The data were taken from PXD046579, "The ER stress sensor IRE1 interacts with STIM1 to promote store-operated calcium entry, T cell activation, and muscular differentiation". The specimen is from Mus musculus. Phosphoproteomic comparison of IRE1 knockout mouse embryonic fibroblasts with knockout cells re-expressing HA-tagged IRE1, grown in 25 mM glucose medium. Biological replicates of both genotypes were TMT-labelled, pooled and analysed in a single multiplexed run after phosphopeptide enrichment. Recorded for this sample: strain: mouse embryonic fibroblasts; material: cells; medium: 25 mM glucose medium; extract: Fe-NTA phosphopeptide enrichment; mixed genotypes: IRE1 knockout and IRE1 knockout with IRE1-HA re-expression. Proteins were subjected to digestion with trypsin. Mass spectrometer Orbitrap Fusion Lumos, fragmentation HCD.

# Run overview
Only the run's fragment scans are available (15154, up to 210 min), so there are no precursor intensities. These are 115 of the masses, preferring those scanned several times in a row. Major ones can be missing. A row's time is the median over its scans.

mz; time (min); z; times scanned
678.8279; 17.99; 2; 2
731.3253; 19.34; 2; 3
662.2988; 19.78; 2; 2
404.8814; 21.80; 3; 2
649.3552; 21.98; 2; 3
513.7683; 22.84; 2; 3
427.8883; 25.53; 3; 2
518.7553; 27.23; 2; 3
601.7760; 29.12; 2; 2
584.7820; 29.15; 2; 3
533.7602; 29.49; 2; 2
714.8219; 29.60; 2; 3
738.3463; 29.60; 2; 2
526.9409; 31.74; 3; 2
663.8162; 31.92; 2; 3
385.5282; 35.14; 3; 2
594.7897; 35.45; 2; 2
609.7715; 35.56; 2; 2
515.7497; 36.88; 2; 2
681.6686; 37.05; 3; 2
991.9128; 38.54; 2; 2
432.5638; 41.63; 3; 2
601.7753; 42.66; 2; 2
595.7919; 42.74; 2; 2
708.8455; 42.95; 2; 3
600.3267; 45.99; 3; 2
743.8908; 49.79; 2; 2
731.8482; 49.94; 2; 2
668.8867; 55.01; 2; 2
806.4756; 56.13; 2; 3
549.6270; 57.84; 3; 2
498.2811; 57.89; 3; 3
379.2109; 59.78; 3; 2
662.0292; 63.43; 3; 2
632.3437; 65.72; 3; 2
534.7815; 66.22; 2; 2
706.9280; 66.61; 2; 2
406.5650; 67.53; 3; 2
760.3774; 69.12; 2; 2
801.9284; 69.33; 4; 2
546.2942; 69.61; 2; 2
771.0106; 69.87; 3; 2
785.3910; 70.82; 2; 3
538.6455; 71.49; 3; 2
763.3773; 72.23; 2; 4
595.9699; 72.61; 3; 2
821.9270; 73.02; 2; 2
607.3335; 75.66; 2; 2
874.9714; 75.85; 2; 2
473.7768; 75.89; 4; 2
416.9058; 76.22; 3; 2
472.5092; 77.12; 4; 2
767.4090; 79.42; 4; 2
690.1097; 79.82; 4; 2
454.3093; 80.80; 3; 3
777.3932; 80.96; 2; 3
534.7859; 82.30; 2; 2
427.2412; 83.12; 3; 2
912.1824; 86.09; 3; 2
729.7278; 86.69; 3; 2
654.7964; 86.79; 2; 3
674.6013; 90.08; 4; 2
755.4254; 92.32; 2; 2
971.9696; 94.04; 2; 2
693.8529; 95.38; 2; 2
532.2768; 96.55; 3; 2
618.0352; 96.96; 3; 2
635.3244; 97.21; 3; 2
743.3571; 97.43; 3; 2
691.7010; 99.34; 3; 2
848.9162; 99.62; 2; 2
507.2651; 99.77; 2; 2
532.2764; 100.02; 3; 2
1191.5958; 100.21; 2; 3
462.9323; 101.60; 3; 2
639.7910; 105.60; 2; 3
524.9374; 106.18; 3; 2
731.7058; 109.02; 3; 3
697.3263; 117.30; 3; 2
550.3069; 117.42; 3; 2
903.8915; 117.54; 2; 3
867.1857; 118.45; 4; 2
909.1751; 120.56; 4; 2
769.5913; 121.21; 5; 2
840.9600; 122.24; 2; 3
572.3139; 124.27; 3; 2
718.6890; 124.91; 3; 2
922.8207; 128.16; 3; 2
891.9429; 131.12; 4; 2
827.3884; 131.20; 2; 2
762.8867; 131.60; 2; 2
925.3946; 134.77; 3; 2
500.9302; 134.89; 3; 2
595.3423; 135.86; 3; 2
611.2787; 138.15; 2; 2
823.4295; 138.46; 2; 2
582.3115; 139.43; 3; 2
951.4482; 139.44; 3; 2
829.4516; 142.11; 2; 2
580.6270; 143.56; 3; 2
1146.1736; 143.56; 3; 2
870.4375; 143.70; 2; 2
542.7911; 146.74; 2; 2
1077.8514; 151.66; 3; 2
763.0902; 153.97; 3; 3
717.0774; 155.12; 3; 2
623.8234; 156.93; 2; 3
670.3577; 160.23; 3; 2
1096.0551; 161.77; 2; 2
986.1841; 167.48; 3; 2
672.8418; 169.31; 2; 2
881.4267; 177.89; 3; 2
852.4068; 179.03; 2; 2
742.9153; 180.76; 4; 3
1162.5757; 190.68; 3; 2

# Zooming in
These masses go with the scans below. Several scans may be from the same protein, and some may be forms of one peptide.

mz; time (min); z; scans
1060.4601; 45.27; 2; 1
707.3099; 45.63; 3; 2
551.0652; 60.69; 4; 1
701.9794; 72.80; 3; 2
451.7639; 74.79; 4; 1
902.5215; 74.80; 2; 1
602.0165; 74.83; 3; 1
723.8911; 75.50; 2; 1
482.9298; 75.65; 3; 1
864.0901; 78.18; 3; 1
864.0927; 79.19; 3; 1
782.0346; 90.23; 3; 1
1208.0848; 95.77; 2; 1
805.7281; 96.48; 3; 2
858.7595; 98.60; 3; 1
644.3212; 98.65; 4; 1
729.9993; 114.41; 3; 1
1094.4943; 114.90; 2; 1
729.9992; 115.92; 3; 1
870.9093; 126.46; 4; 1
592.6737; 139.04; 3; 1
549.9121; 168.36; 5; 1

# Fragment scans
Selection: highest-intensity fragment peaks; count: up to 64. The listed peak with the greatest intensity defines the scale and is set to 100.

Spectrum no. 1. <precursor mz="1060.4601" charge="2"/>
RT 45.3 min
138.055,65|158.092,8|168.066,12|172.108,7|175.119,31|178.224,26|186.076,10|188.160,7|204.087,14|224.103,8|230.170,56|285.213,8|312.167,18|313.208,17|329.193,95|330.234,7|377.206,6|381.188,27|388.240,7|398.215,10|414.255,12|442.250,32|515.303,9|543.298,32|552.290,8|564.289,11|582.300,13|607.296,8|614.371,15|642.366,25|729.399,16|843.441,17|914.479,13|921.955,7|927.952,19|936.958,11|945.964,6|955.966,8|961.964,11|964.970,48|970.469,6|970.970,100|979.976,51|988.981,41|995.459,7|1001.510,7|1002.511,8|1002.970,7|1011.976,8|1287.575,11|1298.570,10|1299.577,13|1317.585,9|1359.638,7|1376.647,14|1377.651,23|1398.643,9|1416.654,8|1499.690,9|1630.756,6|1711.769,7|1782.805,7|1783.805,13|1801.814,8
Proposed sequence: [+229.1629]-M[+15.9949]ETVSNASSSSNPSS[+79.9663]PGR (85%)
Protein: Sister chromatid cohesion protein PDS5 homolog B (Pds5b, Q4VA53)
Ion assignments: 158.09 y1-NH3+; 175.12 y1+; 230.17 whole tag; 312.17 y3-NH3+; 329.19 y3+; 377.21 b1+; 398.22 y4-H3PO4+; 442.25 b2-CH4SO+; 543.30 b3-CH4SO+; 582.30 y6-H3PO4+; 607.30 b3+; 642.37 b4-CH4SO+; 729.40 b5-CH4SO+; 843.44 b6-CH4SO+; 914.48 b7-CH4SO+; 1001.51 b8-CH4SO+; 1002.51 b8-CH4SO+ isotope; 1376.65 b12-CH4SO+; 1377.65 b12-CH4SO+ isotope

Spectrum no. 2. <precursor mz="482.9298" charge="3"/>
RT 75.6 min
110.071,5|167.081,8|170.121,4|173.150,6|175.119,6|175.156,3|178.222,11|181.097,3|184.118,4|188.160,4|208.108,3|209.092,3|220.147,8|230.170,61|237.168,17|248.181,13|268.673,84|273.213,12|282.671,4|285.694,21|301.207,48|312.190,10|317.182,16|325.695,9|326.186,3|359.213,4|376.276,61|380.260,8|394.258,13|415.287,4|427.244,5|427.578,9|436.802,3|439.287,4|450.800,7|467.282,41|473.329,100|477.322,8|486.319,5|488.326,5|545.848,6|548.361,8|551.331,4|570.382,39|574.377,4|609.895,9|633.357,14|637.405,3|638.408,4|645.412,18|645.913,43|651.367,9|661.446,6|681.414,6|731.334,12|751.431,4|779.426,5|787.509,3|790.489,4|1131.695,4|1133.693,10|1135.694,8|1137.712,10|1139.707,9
Proposed sequence: [+229.1629]-APS[+79.9663]PSQPPK[+229.1629] (99%)
Protein: Sister chromatid cohesion protein PDS5 homolog B (Pds5b, Q4VA53)
Ion assignments: 230.17 whole tag; 237.17 y2++; 273.21 a1+; 285.69 y3++; 301.21 b1+; 376.28 y1+; 467.28 b3-H3PO4+; 473.33 y2+; 570.38 y3+; 651.37 b5-H3PO4+; 681.41 y4-NH3+; 731.33 b5-H2O+; 779.43 b6-H3PO4+
Probable second peptide in the scan: [+229.1629]-AK[+229.1629]ELATK[+229.1629] (3+), giving 477.32 y2+; 548.36 y3+; 661.45 y4+; 787.51 b3+; 790.49 y5+

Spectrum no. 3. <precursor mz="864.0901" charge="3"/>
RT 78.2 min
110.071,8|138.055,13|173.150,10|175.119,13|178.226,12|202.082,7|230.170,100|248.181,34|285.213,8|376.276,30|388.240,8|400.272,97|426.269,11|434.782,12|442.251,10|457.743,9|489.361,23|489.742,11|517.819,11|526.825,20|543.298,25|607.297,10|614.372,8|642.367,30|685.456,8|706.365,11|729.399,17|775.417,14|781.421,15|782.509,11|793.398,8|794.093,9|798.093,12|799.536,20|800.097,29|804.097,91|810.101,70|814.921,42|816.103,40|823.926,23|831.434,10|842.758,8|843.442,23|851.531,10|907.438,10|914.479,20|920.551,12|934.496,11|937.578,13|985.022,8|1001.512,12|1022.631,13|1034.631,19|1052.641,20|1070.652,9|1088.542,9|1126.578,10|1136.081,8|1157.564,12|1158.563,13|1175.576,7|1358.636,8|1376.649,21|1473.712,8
Proposed sequence: [+229.1629]-M[+15.9949]ETVSNASSSSNPSS[+79.9663]PGRIK[+229.1629] (85%)
Protein: Sister chromatid cohesion protein PDS5 homolog B (Pds5b, Q4VA53)
Ion assignments: 230.17 whole tag; 376.28 y1+; 400.27 y5++; 434.78 y6-H3PO4++; 442.25 b2-CH4SO+; 489.36 y2+; 526.83 y8-H3PO4++; 543.30 b3-CH4SO+; 607.30 b3+; 642.37 b4-CH4SO+; 685.46 y4-NH3+; 706.37 b4+; 729.40 b5-CH4SO+; 782.51 y5-NH3+; 793.40 b5+; 799.54 y5+; 831.43 prec-H3PO4+++; 842.76 prec-CH4SO+++; 843.44 b6-CH4SO+; 907.44 b6+; 914.48 b7-CH4SO+; 1001.51 b8-CH4SO+; 1052.64 y8-H3PO4+; 1088.54 b9-CH4SO+; 1175.58 b10-CH4SO+; 1376.65 b12-CH4SO+; 1473.71 b13-CH4SO+

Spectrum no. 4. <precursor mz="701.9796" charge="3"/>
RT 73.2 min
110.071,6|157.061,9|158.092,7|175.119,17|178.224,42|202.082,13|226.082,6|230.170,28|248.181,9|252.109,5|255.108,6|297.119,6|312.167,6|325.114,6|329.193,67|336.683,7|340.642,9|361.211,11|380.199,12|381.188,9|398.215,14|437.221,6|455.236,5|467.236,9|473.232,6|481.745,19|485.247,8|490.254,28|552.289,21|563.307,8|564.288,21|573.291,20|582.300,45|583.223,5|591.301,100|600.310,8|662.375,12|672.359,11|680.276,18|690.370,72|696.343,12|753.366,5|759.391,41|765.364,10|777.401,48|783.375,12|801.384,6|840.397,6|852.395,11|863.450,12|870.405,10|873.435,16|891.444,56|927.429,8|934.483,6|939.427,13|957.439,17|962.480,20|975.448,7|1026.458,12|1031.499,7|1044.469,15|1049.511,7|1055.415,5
Relative to scan 1, the neutral mass is about 15.99 Da lighter. Recurring here: that scan's y1+ and y3+. Moved by the same mass: that scan's b1+ to 361.21, b3+ to 591.30.
Proposed sequence: [+229.1629]-METVSNASSSSNPSS[+79.9663]PGR (98%)
Protein: Sister chromatid cohesion protein PDS5 homolog B (Pds5b, Q4VA53)
Ion assignments: 158.09 y1-NH3+; 175.12 y1+; 202.08 internal SN; 230.17 whole tag; 312.17 y3-NH3+; 329.19 y3+; 340.64 y6++; 361.21 b1+; 398.22 y4-H3PO4+; 485.25 y5-H3PO4+; 490.25 b2+; 563.31 a3+; 573.29 b3-H2O+; 582.30 y6-H3PO4+; 583.22 y5+; 591.30 b3+; 662.38 a4+; 672.36 b4-H2O+; 680.28 y6+; 690.37 b4+; 696.34 y7-H3PO4+; 759.39 b5-H2O+; 777.40 b5+; 783.38 y8-H3PO4+; 863.45 a6+; 870.41 y9-H3PO4+; 873.44 b6-H2O+; 891.44 b6+; 934.48 a7+; 957.44 y10-H3PO4+; 962.48 b7+; 1031.50 b8-H2O+; 1044.47 y11-H3PO4+; 1049.51 b8+; 1055.42 y10+

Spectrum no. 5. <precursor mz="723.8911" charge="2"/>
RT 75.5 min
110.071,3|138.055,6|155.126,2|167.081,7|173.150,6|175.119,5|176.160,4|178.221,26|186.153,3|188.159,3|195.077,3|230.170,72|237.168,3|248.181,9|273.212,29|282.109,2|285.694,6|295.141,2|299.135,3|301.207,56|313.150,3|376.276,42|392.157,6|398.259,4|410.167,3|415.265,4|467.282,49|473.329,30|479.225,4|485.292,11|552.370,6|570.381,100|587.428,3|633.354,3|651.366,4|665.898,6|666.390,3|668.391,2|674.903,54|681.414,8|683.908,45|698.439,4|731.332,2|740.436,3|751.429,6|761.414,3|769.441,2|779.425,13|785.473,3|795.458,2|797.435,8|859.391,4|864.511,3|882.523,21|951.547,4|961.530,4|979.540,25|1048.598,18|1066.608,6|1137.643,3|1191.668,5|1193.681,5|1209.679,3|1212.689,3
Same neutral mass as scan 2, at another charge and at about the same time. Shared peaks include that scan's b1+, y1+, y2+ and y3+.
Proposed sequence: [+229.1629]-APS[+79.9663]PSQPPK[+229.1629] (99%)
Protein: Sister chromatid cohesion protein PDS5 homolog B (Pds5b, Q4VA53)
Ion assignments: 230.17 whole tag; 273.21 a1+; 295.14 internal PSQ-H2O; 301.21 b1+; 313.15 internal PSQ; 376.28 y1+; 398.26 b2+; 467.28 b3-H3PO4+; 473.33 y2+; 552.37 y3-H2O+; 570.38 y3+; 651.37 b5-H3PO4+; 674.90 prec-H3PO4++; 681.41 y4-NH3+; 698.44 y4+; 731.33 b5-H2O+; 779.43 b6-H3PO4+; 785.47 y5+; 859.39 b6-H2O+; 864.51 y6-H2O+; 882.52 y6+; 951.55 y7-H3PO4+; 1048.60 y8-H3PO4+

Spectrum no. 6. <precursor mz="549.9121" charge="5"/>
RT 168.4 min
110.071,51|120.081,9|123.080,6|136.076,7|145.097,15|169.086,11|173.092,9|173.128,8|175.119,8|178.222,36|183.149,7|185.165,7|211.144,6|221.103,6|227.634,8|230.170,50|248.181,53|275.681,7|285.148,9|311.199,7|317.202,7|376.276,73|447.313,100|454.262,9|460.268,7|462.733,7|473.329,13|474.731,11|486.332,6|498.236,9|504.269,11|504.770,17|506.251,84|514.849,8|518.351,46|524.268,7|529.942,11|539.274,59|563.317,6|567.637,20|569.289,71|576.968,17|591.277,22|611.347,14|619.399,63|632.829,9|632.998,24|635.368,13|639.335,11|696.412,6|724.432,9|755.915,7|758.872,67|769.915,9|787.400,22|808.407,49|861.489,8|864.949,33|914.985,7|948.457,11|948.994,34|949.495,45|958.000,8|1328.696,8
Proposed sequence: [+229.1629]-SHDPEEAIRHDVIVSIVTAAK[+229.1629] (99%)
Protein: Sister chromatid cohesion protein PDS5 homolog B (Pds5b, Q4VA53)
Ion assignments: 110.07 imm H; 145.10 internal TA-CO; 173.09 internal TA; 227.63 b2++; 230.17 whole tag; 285.15 b3++; 317.20 b1+; 376.28 y1+; 447.31 y2+; 454.26 b2+; 498.24 b7++; 506.25 b11+++; 518.35 y3+; 539.27 b12+++; 569.29 b3+; 576.97 b13+++; 619.40 y4+; 632.83 b9++; 758.87 b11++; 808.41 b12++; 864.95 b13++; 948.99 b15-H2O++; 949.50 b15-H2O++ isotope; 958.00 b15++

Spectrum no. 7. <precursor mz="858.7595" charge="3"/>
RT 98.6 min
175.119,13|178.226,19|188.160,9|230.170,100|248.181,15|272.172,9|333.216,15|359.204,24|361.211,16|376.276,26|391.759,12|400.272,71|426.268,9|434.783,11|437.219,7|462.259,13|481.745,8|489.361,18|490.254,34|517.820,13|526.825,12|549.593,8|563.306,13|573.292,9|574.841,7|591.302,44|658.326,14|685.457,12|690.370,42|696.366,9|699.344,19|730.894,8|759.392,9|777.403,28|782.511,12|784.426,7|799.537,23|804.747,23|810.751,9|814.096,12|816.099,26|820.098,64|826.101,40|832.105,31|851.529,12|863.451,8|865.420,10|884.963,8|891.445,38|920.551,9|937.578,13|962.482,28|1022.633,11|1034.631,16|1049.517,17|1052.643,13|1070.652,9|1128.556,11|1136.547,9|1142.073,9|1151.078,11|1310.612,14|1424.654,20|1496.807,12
Against scan 3, this peptide measures about 15.99 Da lighter. Recurring here: that scan's y1+, y2+, y5+ and y5++. Shifted by that mass: that scan's b3+ to 591.30, b4+ to 690.37, b5+ to 777.40, b6+ to 891.45.
Proposed sequence: [+229.1629]-METVSNASSSSNPSS[+79.9663]PGRIK[+229.1629] (95%)
Protein: Sister chromatid cohesion protein PDS5 homolog B (Pds5b, Q4VA53)
Ion assignments: 230.17 whole tag; 333.22 a1+; 361.21 b1+; 376.28 y1+; 391.76 y5-NH3++; 400.27 y5++; 434.78 y6-H3PO4++; 462.26 a2+; 489.36 y2+; 490.25 b2+; 526.83 y8-H3PO4++; 563.31 a3+; 573.29 b3-H2O+; 591.30 b3+; 685.46 y4-NH3+; 690.37 b4+; 759.39 b5-H2O+; 777.40 b5+; 782.51 y5-NH3+; 799.54 y5+; 826.10 prec-H3PO4+++; 863.45 a6+; 891.45 b6+; 962.48 b7+; 1049.52 b8+; 1052.64 y8-H3PO4+; 1136.55 b9+; 1310.61 b11+; 1424.65 b12+

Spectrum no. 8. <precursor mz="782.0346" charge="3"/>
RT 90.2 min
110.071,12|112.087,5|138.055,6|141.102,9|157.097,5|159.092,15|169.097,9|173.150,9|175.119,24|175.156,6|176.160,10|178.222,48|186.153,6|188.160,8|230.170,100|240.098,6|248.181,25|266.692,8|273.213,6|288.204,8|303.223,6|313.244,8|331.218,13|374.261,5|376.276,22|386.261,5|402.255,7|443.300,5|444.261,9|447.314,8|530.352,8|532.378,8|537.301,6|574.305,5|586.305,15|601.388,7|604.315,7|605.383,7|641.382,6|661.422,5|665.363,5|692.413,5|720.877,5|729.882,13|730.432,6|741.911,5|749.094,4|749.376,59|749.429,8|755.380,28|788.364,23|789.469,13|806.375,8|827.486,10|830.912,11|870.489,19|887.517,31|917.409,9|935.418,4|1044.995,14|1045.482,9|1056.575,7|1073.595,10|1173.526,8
Proposed sequence: [+229.1629]-TAS[+79.9663]DSDEQQWPEEK[+229.1629]R (50%); or [+229.1629]-TASDS[+79.9663]DEQQWPEEK[+229.1629]R (50%)
Too few site-determining ions to place the modification firmly.
Protein: Sister chromatid cohesion protein PDS5 homolog B (Pds5b, Q4VA53)
Ion assignments (first sequence): 112.09 imm R-NH3; 159.09 imm W; 175.12 y1+; 230.17 whole tag; 266.69 y2++; 303.22 a1+; 331.22 b1+; 374.26 a2+; 402.26 b2+; 444.26 y5++; 532.38 y2+; 537.30 y6++; 586.31 b4-H3PO4+; 661.42 y3+; 665.36 y8++; 720.88 y9-H2O++; 729.88 y9++; 749.38 prec-H3PO4+++; 788.36 b6-H3PO4+; 830.91 y11++; 870.49 y5-NH3+; 887.52 y5+; 917.41 b7-H3PO4+; 1056.58 y6-NH3+; 1073.60 y6+; 1173.53 b9-H3PO4+

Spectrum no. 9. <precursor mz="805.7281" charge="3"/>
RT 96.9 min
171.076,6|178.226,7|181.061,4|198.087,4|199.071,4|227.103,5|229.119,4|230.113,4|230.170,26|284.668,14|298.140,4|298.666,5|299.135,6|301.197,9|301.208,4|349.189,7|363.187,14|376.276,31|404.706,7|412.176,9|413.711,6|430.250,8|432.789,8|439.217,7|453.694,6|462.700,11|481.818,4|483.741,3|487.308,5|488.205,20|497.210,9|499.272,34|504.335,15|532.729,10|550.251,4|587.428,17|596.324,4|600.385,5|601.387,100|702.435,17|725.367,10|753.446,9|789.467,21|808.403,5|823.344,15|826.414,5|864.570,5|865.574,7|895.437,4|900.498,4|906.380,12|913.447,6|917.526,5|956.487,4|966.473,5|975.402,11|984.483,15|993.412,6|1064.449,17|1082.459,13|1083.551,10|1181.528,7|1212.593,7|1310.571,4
Proposed sequence: [+229.1629]-AES[+79.9663]PETSAVESTQSTPQK[+229.1629] (99%)
Protein: Sister chromatid cohesion protein PDS5 homolog B (Pds5b, Q4VA53)
Ion assignments: 227.10 internal PE; 229.12 internal VE; 230.11 internal TQ; 230.17 whole tag; 301.20 y3++; 301.21 b1+; 376.28 y1+; 430.25 b2+; 487.31 y2-NH3+; 499.27 b3-H3PO4+; 504.34 y2+; 596.32 b4-H3PO4+; 601.39 y3+; 702.44 y4+; 725.37 b5-H3PO4+; 789.47 y5+; 823.34 b5+; 826.41 b6-H3PO4+; 900.50 y6-NH3+; 906.38 b6-H2O+; 913.45 b7-H3PO4+; 917.53 y6+; 984.48 b8-H3PO4+; 993.41 b7-H2O+; 1064.45 b8-H2O+; 1082.46 b8+; 1083.55 b9-H3PO4+; 1181.53 b9+; 1212.59 b10-H3PO4+; 1310.57 b10+

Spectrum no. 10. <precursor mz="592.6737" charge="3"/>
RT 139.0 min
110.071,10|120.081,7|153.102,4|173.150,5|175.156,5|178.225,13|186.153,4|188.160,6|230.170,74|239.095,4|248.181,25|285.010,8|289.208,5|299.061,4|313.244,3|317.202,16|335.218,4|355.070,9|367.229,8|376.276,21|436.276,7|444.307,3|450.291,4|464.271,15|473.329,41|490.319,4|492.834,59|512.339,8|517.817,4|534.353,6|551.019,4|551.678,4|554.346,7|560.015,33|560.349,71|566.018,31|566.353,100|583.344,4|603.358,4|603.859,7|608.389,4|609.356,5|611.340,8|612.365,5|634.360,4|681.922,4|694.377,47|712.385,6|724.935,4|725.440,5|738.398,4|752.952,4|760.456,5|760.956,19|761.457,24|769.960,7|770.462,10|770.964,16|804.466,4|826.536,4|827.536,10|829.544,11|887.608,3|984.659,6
Proposed sequence: [+229.1629]-SFFT[+79.9663]PGK[+229.1629]PK[+229.1629] (99%)
Protein: Sister chromatid cohesion protein PDS5 homolog B (Pds5b, Q4VA53)
Ion assignments: 120.08 imm F; 230.17 whole tag; 289.21 a1+; 317.20 b1+; 376.28 y1+; 436.28 a2+; 444.31 y4++; 464.27 b2+; 473.33 y2+; 492.83 y5++; 512.34 internal PGK[+229.1629]; 534.35 y6-H3PO4++; 560.02 prec-H3PO4+++; 583.34 y6++; 603.36 b7-H3PO4++; 611.34 b3+; 694.38 b4-H3PO4+; 887.61 y4+; 984.66 y5+

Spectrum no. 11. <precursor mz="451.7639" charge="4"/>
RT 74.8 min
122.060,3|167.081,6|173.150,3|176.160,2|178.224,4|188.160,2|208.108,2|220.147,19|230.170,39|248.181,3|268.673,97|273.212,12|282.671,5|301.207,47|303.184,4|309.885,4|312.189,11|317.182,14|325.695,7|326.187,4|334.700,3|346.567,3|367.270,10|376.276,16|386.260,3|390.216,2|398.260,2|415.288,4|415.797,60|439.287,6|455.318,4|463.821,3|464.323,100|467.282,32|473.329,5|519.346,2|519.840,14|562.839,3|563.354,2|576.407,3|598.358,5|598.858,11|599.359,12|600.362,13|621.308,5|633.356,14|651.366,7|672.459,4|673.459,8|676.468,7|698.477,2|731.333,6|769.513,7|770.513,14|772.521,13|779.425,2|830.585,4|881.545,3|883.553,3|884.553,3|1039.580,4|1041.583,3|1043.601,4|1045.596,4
Relative to scan 5, the neutral mass is about 357.26 Da heavier. Shared peaks include that scan's b1+, b2+ and y1+. Moved by the same mass: that scan's y2+ to 830.59 (y3+ here).
Proposed sequence: [+229.1629]-APS[+79.9663]PSQPPK[+229.1629]K[+229.1629] (99%)
Protein: Sister chromatid cohesion protein PDS5 homolog B (Pds5b, Q4VA53)
Ion assignments: 230.17 whole tag; 273.21 a1+; 301.21 b1+; 309.89 y4+++; 367.27 y2++; 376.28 y1+; 398.26 b2+; 415.80 y3++; 455.32 internal PK[+229.1629]; 464.32 y4++; 467.28 b3-H3PO4+; 519.84 y5-NH3++; 563.35 y6-NH3++; 651.37 b5-H3PO4+; 731.33 b5-H2O+; 779.43 b6-H3PO4+; 830.59 y3+

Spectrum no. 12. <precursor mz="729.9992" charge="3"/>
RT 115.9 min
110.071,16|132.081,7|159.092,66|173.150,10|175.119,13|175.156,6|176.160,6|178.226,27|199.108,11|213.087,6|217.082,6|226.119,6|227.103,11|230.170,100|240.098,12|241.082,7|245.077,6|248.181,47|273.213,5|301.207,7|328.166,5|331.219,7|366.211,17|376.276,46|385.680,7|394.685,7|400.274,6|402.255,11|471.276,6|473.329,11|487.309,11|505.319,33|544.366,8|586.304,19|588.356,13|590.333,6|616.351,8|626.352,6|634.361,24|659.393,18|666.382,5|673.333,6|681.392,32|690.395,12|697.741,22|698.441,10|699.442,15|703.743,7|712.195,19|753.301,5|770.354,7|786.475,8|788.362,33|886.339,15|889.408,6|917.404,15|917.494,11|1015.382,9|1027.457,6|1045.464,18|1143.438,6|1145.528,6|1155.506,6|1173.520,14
Proposed sequence: [+229.1629]-TAS[+79.9663]DSDEQQWPEEK[+229.1629] (95%)
Protein: Sister chromatid cohesion protein PDS5 homolog B (Pds5b, Q4VA53)
Ion assignments: 159.09 imm W; 199.11 internal PE-CO; 217.08 internal DE-CO; 227.10 internal PE; 230.17 whole tag; 245.08 internal DE; 331.22 b1+; 366.21 y4++; 376.28 y1+; 402.26 b2+; 471.28 b3-H3PO4+; 487.31 y2-H2O+; 505.32 y2+; 586.30 b4-H3PO4+; 616.35 y3-H2O+; 634.36 y3+; 673.33 b5-H3PO4+; 753.30 b5-H2O+; 788.36 b6-H3PO4+; 886.34 b6+; 917.40 b7-H3PO4+; 917.49 y5+; 1015.38 b7+; 1045.46 b8-H3PO4+; 1143.44 b8+; 1173.52 b9-H3PO4+

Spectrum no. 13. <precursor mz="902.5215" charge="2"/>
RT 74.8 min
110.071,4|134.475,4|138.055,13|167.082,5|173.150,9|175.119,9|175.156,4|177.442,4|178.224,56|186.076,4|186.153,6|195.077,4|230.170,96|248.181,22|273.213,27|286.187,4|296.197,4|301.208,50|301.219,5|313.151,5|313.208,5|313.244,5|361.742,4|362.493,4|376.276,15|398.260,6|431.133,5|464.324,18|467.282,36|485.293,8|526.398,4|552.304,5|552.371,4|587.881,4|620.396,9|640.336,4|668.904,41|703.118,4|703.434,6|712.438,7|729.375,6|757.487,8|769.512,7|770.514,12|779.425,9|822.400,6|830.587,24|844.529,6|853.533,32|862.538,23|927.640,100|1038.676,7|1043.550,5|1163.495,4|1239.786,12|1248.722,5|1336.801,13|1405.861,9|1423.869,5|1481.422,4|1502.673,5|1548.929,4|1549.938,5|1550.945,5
Same neutral mass as scan 11, at another charge and at about the same time. Shared peaks include that scan's b1+, b2+, y1+ and y3+.
Proposed sequence: [+229.1629]-APS[+79.9663]PSQPPK[+229.1629]K[+229.1629] (99%)
Protein: Sister chromatid cohesion protein PDS5 homolog B (Pds5b, Q4VA53)
Ion assignments: 230.17 whole tag; 273.21 a1+; 301.21 b1+; 313.15 internal PSQ; 376.28 y1+; 398.26 b2+; 467.28 b3-H3PO4+; 552.37 internal PPK[+229.1629]; 620.40 y7++; 703.43 y9-H3PO4++; 779.43 b6-H3PO4+; 830.59 y3+; 853.53 prec-H3PO4++; 927.64 y4+; 1038.68 y5-NH3+; 1239.79 y7+; 1405.86 y9-H3PO4+

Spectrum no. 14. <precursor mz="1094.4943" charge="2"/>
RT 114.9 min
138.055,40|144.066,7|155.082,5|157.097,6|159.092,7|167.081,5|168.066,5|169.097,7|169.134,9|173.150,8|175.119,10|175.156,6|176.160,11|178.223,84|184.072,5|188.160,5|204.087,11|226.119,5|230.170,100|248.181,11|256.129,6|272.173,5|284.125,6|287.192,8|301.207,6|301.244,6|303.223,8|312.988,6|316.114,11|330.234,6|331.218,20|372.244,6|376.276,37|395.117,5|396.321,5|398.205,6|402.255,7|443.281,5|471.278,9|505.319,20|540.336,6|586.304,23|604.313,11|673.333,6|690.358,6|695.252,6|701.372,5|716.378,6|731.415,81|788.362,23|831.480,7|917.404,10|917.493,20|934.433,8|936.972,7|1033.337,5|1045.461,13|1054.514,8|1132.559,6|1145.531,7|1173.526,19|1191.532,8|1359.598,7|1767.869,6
Same neutral mass as scan 12, at another charge. A modification may sit on another residue here, which would move the fragments between the two sites. Shared peaks include scan 12's b1+, b2+, y1+, y2+ and y5+.
Proposed sequence: [+229.1629]-TASDS[+79.9663]DEQQWPEEK[+229.1629] (80%); or [+229.1629]-TAS[+79.9663]DSDEQQWPEEK[+229.1629] (15%)
Too few site-determining ions to place the modification firmly.
Protein: Sister chromatid cohesion protein PDS5 homolog B (Pds5b, Q4VA53)
Ion assignments (first sequence): 159.09 imm W; 230.17 whole tag; 303.22 a1+; 331.22 b1+; 376.28 y1+; 402.26 b2+; 471.28 b3-H2O+; 505.32 y2+; 586.30 b4-H2O+; 604.31 b4+; 673.33 b5-H3PO4+; 731.42 y4+; 788.36 b6-H3PO4+; 917.40 b7-H3PO4+; 917.49 y5+; 1045.46 b8-H3PO4+; 1173.53 b9-H3PO4+; 1359.60 b10-H3PO4+

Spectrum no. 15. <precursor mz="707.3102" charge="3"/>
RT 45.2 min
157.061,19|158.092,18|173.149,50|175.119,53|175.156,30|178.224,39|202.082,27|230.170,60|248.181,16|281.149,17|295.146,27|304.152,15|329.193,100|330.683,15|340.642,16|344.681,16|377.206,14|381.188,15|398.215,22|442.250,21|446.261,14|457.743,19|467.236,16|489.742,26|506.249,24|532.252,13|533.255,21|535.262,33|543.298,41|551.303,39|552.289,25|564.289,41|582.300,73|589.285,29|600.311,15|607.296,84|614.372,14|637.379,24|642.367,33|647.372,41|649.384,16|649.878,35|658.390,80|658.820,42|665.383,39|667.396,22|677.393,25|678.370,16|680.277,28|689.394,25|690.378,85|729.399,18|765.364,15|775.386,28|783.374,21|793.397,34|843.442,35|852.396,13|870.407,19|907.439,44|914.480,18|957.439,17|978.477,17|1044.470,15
The same neutral mass as scan 1, at another charge and at about the same time. The peaks in common include that scan's b1+, b3+, y1+ and y3+.
Proposed sequence: [+229.1629]-M[+15.9949]ETVSNASSSSNPSS[+79.9663]PGR (95%)
Protein: Sister chromatid cohesion protein PDS5 homolog B (Pds5b, Q4VA53)
Ion assignments: 158.09 y1-NH3+; 175.12 y1+; 230.17 whole tag; 329.19 y3+; 340.64 y6++; 377.21 b1+; 398.22 y4-H3PO4+; 442.25 b2-CH4SO+; 506.25 b2+; 543.30 b3-CH4SO+; 582.30 y6-H3PO4+; 589.29 b3-H2O+; 607.30 b3+; 642.37 b4-CH4SO+; 680.28 y6+; 729.40 b5-CH4SO+; 775.39 b5-H2O+; 783.37 y8-H3PO4+; 793.40 b5+; 843.44 b6-CH4SO+; 870.41 y9-H3PO4+; 907.44 b6+; 914.48 b7-CH4SO+; 957.44 y10-H3PO4+; 978.48 b7+; 1044.47 y11-H3PO4+

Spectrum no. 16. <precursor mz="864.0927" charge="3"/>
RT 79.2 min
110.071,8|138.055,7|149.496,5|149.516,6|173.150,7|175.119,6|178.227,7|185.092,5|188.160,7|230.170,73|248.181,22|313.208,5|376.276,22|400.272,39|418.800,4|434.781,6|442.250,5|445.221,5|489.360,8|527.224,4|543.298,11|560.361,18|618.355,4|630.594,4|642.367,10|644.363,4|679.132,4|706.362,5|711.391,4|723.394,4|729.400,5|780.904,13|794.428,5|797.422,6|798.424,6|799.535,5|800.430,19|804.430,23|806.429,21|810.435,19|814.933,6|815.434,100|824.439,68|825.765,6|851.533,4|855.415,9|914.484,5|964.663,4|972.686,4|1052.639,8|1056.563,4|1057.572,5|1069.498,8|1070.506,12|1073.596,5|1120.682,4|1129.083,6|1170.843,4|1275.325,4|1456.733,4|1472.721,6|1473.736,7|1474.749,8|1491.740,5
Same precursor as scan 3. Recurring here: that scan's b4+, y1+, y2+, y5+ and y5++.
Proposed sequence: [+229.1629]-M[+15.9949]ETVSNASSSSNPSS[+79.9663]PGRIK[+229.1629] (65%); or [+229.1629]-M[+15.9949]ETVS[+79.9663]NASSSSNPSSPGRIK[+229.1629] (20%)
Too few site-determining ions to place the modification firmly.
Protein: Sister chromatid cohesion protein PDS5 homolog B (Pds5b, Q4VA53)
Ion assignments (first sequence): 230.17 whole tag; 376.28 y1+; 400.27 y5++; 434.78 y6-H3PO4++; 442.25 b2-CH4SO+; 489.36 y2+; 543.30 b3-CH4SO+; 642.37 b4-CH4SO+; 706.36 b4+; 729.40 b5-CH4SO+; 799.54 y5+; 914.48 b7-CH4SO+; 1052.64 y8-H3PO4+

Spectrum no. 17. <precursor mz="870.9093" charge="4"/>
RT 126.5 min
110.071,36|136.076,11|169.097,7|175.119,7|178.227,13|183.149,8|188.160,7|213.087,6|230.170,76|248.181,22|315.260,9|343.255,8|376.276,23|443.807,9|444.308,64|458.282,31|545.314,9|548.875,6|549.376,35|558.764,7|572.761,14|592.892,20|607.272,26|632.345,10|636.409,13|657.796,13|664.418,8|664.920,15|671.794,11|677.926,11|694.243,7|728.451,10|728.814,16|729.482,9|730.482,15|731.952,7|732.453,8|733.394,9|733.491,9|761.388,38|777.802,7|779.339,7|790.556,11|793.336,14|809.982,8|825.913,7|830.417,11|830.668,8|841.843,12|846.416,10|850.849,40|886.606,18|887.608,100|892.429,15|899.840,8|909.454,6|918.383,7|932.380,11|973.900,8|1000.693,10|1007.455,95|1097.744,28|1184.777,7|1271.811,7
Proposed sequence: [+229.1629]-LDSSEMDHS[+79.9663]ENEDYTM[+15.9949]SSPLPGK[+229.1629]K[+229.1629] (99%)
Protein: Sister chromatid cohesion protein PDS5 homolog B (Pds5b, Q4VA53)
Ion assignments: 110.07 imm H; 136.08 imm Y; 230.17 whole tag; 315.26 a1+; 343.26 b1+; 376.28 y1+; 444.31 y4++; 458.28 b2+; 545.31 b3+; 549.38 y6++; 572.76 b8++; 592.89 y7++; 607.27 b9-H3PO4++; 632.35 b4+; 636.41 y8++; 671.79 b10-H3PO4++; 728.81 b11-H3PO4++; 733.39 a5+; 761.39 b5+; 777.80 b11++; 790.56 y3+; 793.34 b12-H3PO4++; 846.42 prec-H3PO4++++; 850.85 b13-H3PO4++; 887.61 y4+; 892.43 b6+; 899.84 b13++; 932.38 b14-H3PO4++; 1000.69 y5+; 1007.46 b7+; 1097.74 y6+; 1184.78 y7+; 1271.81 y8+

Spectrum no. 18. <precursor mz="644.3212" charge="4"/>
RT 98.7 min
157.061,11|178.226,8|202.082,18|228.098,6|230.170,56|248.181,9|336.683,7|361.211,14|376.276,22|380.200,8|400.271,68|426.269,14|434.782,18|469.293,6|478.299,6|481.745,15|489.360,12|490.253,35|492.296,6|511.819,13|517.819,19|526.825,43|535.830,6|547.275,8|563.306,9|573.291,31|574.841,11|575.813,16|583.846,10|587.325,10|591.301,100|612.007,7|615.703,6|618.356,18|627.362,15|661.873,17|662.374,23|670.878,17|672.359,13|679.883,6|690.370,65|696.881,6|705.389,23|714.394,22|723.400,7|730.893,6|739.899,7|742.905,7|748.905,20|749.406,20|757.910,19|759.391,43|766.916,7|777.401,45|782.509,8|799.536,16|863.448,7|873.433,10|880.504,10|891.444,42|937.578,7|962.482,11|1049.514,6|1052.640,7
Same neutral mass as scan 7, in a different charge state and at about the same time. Recurring here: scan 7's b5+, b6+, b7+, b8+, y1+, y2+, y5+ and y5++.
Proposed sequence: [+229.1629]-METVSNASSSSNPSS[+79.9663]PGRIK[+229.1629] (98%)
Protein: Sister chromatid cohesion protein PDS5 homolog B (Pds5b, Q4VA53)
Ion assignments: 202.08 internal SN; 230.17 whole tag; 361.21 b1+; 376.28 y1+; 400.27 y5++; 434.78 y6-H3PO4++; 478.30 y7-H3PO4++; 489.36 y2+; 490.25 b2+; 526.83 y8-H3PO4++; 563.31 a3+; 573.29 b3-H2O+; 575.81 y8++; 583.85 y9-H3PO4++; 591.30 b3+; 627.36 y10-H3PO4++; 662.37 a4+; 670.88 y11-H3PO4++; 672.36 b4-H2O+; 690.37 b4+; 714.39 y12-H3PO4++; 749.41 a5+; 757.91 y13-H3PO4++; 759.39 b5-H2O+; 777.40 b5+; 782.51 y5-NH3+; 799.54 y5+; 863.45 a6+; 873.43 b6-H2O+; 891.44 b6+; 962.48 b7+; 1049.51 b8+; 1052.64 y8-H3PO4+

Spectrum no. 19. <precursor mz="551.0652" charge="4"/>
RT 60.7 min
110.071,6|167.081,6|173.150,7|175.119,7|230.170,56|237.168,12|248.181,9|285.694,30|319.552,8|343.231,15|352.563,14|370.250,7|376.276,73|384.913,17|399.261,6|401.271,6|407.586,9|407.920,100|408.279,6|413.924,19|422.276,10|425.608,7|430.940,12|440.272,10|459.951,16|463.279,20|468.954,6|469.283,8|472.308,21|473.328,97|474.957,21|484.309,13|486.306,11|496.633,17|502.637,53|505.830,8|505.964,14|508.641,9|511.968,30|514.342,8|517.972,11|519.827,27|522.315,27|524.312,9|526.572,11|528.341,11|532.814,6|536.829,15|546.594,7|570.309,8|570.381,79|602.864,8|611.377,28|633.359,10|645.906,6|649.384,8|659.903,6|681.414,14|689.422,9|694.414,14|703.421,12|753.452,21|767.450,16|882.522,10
Relative to scan 5, this peptide measures about 754.46 Da heavier. The peaks in common include that scan's y1+, y2+, y3+ and y6+.
Proposed sequence: [+229.1629]-GRPSK[+229.1629]APS[+79.9663]PSQPPK[+229.1629] (95%)
Protein: Sister chromatid cohesion protein PDS5 homolog B (Pds5b, Q4VA53)
Ion assignments: 230.17 whole tag; 237.17 y2++; 285.69 y3++; 352.56 b6+++; 376.28 y1+; 384.91 b7+++; 473.33 y2+; 484.31 b5-NH3++; 519.83 b6-NH3++; 526.57 prec-H3PO4++++; 528.34 b6++; 570.38 y3+; 611.38 b8-H3PO4++; 659.90 b9-H3PO4++; 681.41 y4-NH3+; 703.42 b10-H3PO4++; 882.52 y6+

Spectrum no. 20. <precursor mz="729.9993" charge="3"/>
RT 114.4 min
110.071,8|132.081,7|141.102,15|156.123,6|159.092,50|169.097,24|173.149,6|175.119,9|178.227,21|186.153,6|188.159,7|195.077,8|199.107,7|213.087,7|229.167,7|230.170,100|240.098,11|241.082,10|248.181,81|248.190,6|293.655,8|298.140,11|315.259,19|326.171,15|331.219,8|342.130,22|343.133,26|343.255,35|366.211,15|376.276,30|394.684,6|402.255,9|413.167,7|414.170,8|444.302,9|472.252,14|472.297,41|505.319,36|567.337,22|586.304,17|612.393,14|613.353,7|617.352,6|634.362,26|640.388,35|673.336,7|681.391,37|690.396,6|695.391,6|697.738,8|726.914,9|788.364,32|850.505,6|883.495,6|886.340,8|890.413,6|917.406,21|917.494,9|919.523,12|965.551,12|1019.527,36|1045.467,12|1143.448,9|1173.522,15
Same precursor as scan 12, but 2 min earlier. The peaks in common include that scan's b2+, b6+, b8+, y1+, y2+, y3+, y4++ and y5+.
Proposed sequence: [+229.1629]-TAS[+79.9663]DSDEQQWPEEK[+229.1629] (90%); or [+229.1629]-TASDS[+79.9663]DEQQWPEEK[+229.1629] (5%)
Too few site-determining ions to place the modification firmly.
Protein: Sister chromatid cohesion protein PDS5 homolog B (Pds5b, Q4VA53)
Ion assignments (first sequence): 159.09 imm W; 230.17 whole tag; 331.22 b1+; 366.21 y4++; 376.28 y1+; 402.26 b2+; 505.32 y2+; 586.30 b4-H3PO4+; 634.36 y3+; 673.34 b5-H3PO4+; 788.36 b6-H3PO4+; 886.34 b6+; 917.41 b7-H3PO4+; 917.49 y5+; 1045.47 b8-H3PO4+; 1143.45 b8+; 1173.52 b9-H3PO4+

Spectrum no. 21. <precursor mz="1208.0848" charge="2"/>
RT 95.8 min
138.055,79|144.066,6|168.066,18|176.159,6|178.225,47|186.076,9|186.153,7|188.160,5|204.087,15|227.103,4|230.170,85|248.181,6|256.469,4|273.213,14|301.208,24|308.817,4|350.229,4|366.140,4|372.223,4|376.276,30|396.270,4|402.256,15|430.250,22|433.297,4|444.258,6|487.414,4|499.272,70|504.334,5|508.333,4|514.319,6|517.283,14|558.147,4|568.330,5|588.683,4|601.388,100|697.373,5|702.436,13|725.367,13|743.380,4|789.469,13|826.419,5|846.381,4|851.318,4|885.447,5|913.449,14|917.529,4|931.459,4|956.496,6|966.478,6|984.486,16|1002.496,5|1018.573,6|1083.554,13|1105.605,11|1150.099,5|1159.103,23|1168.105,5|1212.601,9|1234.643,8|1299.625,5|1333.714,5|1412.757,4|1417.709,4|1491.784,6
Same neutral mass as scan 9, in a different charge state. A modification may sit on another residue here, which would move the fragments between the two sites. Recurring here: scan 9's b1+, b2+, y1+, y2+, y3+, y4+, y5+ and y6+.
Proposed sequence: [+229.1629]-AESPET[+79.9663]SAVESTQSTPQK[+229.1629] (80%); or [+229.1629]-AES[+79.9663]PETSAVESTQSTPQK[+229.1629] (10%); or [+229.1629]-AESPETS[+79.9663]AVESTQSTPQK[+229.1629] (5%)
Too few site-determining ions to place the modification firmly.
Protein: Sister chromatid cohesion protein PDS5 homolog B (Pds5b, Q4VA53)
Ion assignments (first sequence): 227.10 internal PE; 230.17 whole tag; 273.21 a1+; 301.21 b1+; 376.28 y1+; 402.26 a2+; 430.25 b2+; 499.27 b3-H2O+; 504.33 y2+; 517.28 b3+; 601.39 y3+; 702.44 y4+; 725.37 b5-H2O+; 743.38 b5+; 789.47 y5+; 826.42 b6-H3PO4+; 913.45 b7-H3PO4+; 917.53 y6+; 984.49 b8-H3PO4+; 1018.57 y7+; 1083.55 b9-H3PO4+; 1105.61 y8+; 1159.10 prec-H3PO4++; 1212.60 b10-H3PO4+; 1234.64 y9+; 1299.63 b11-H3PO4+; 1333.71 y10+; 1491.78 y12+

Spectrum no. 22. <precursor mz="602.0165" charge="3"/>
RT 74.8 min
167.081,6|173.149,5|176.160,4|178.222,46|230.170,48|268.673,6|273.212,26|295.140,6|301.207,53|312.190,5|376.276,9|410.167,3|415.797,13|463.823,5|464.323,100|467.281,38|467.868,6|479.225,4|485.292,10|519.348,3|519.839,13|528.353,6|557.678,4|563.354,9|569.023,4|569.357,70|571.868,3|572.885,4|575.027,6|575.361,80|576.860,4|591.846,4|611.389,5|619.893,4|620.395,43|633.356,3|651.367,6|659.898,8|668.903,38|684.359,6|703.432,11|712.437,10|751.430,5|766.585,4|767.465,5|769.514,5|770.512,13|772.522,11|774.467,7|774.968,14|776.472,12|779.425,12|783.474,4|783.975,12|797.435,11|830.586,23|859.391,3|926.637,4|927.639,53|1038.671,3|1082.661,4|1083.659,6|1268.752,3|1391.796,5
Same neutral mass as scan 13, in a different charge state and at about the same time. Recurring here: that scan's b1+, y1+, y3+, y4+ and y7++.
Proposed sequence: [+229.1629]-APS[+79.9663]PSQPPK[+229.1629]K[+229.1629] (95%)
Protein: Sister chromatid cohesion protein PDS5 homolog B (Pds5b, Q4VA53)
Ion assignments: 230.17 whole tag; 273.21 a1+; 301.21 b1+; 376.28 y1+; 415.80 y3++; 464.32 y4++; 467.28 b3-H3PO4+; 519.84 y5-NH3++; 528.35 y5++; 563.35 y6-NH3++; 569.36 prec-H3PO4+++; 571.87 y6++; 611.39 y7-H2O++; 620.40 y7++; 651.37 b5-H3PO4+; 703.43 y9-H3PO4++; 779.43 b6-H3PO4+; 830.59 y3+; 859.39 b6-H2O+; 927.64 y4+; 1038.67 y5-NH3+

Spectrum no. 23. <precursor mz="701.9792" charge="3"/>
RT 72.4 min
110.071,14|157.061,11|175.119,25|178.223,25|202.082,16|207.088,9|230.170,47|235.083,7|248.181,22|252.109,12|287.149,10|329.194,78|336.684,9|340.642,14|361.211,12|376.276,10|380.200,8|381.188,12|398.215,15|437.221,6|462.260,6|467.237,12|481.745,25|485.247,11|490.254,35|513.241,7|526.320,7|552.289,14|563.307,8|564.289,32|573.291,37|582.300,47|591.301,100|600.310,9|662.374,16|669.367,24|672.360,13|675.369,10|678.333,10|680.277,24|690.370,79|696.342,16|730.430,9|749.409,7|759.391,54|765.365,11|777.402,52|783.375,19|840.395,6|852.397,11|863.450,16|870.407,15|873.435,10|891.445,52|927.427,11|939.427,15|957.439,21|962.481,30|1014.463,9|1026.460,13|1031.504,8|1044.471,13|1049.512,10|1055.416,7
The same precursor as scan 4. Recurring here: scan 4's b6+, b7+, b8+, y1+, y3+, y6+, y6++ and y10+.
Proposed sequence: [+229.1629]-METVSNASSSSNPSS[+79.9663]PGR (98%)
Protein: Sister chromatid cohesion protein PDS5 homolog B (Pds5b, Q4VA53)
Ion assignments: 175.12 y1+; 202.08 internal SN; 230.17 whole tag; 329.19 y3+; 340.64 y6++; 361.21 b1+; 398.22 y4-H3PO4+; 462.26 a2+; 485.25 y5-H3PO4+; 490.25 b2+; 563.31 a3+; 573.29 b3-H2O+; 582.30 y6-H3PO4+; 591.30 b3+; 662.37 a4+; 672.36 b4-H2O+; 680.28 y6+; 690.37 b4+; 696.34 y7-H3PO4+; 749.41 a5+; 759.39 b5-H2O+; 777.40 b5+; 783.38 y8-H3PO4+; 863.45 a6+; 870.41 y9-H3PO4+; 873.44 b6-H2O+; 891.45 b6+; 957.44 y10-H3PO4+; 962.48 b7+; 1031.50 b8-H2O+; 1044.47 y11-H3PO4+; 1049.51 b8+; 1055.42 y10+

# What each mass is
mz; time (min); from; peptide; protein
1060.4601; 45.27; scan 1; [+229.1629]-M[+15.9949]ETVSNASSSSNPSS[+79.9663]PGR; Pds5b
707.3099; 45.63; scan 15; [+229.1629]-M[+15.9949]ETVSNASSSSNPSS[+79.9663]PGR; Pds5b
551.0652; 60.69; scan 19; [+229.1629]-GRPSK[+229.1629]APS[+79.9663]PSQPPK[+229.1629]; Pds5b
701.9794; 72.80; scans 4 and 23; [+229.1629]-METVSNASSSSNPSS[+79.9663]PGR; Pds5b
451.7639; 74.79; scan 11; [+229.1629]-APS[+79.9663]PSQPPK[+229.1629]K[+229.1629]; Pds5b
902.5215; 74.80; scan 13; [+229.1629]-APS[+79.9663]PSQPPK[+229.1629]K[+229.1629]; Pds5b
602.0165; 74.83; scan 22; [+229.1629]-APS[+79.9663]PSQPPK[+229.1629]K[+229.1629]; Pds5b
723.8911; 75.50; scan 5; [+229.1629]-APS[+79.9663]PSQPPK[+229.1629]; Pds5b
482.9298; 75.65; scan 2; [+229.1629]-APS[+79.9663]PSQPPK[+229.1629]; Pds5b
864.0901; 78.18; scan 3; [+229.1629]-M[+15.9949]ETVSNASSSSNPSS[+79.9663]PGRIK[+229.1629]; Pds5b
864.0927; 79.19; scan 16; [+229.1629]-M[+15.9949]ETVSNASSSSNPSS[+79.9663]PGRIK[+229.1629] (site uncertain); Pds5b
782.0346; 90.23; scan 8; [+229.1629]-TAS[+79.9663]DSDEQQWPEEK[+229.1629]R (site uncertain); Pds5b
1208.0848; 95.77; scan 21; [+229.1629]-AESPET[+79.9663]SAVESTQSTPQK[+229.1629] (site uncertain); Pds5b
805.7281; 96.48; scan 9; [+229.1629]-AES[+79.9663]PETSAVESTQSTPQK[+229.1629]; Pds5b
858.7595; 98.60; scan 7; [+229.1629]-METVSNASSSSNPSS[+79.9663]PGRIK[+229.1629]; Pds5b
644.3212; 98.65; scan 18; [+229.1629]-METVSNASSSSNPSS[+79.9663]PGRIK[+229.1629]; Pds5b
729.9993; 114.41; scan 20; [+229.1629]-TAS[+79.9663]DSDEQQWPEEK[+229.1629] (site uncertain); Pds5b
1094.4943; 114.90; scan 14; [+229.1629]-TASDS[+79.9663]DEQQWPEEK[+229.1629] (site uncertain); Pds5b
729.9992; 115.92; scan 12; [+229.1629]-TAS[+79.9663]DSDEQQWPEEK[+229.1629]; Pds5b
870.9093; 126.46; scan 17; [+229.1629]-LDSSEMDHS[+79.9663]ENEDYTM[+15.9949]SSPLPGK[+229.1629]K[+229.1629]; Pds5b
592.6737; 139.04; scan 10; [+229.1629]-SFFT[+79.9663]PGK[+229.1629]PK[+229.1629]; Pds5b
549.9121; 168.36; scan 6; [+229.1629]-SHDPEEAIRHDVIVSIVTAAK[+229.1629]; Pds5b

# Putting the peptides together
- Scans 1, 2, 3, 4, 5, 6, 7, 8, 9, 10, 11, 12, 13, 14, 15, 16, 17, 18, 19, 20, 21, 22 and 23: 11 peptides of Sister chromatid cohesion protein PDS5 homolog B (Pds5b, Q4VA53). These scans cover residues 359-379, 1118-1126, 1152-1171, 1174-1197, 1253-1267, 1354-1371 and 1374-1388 of its 1446 residues.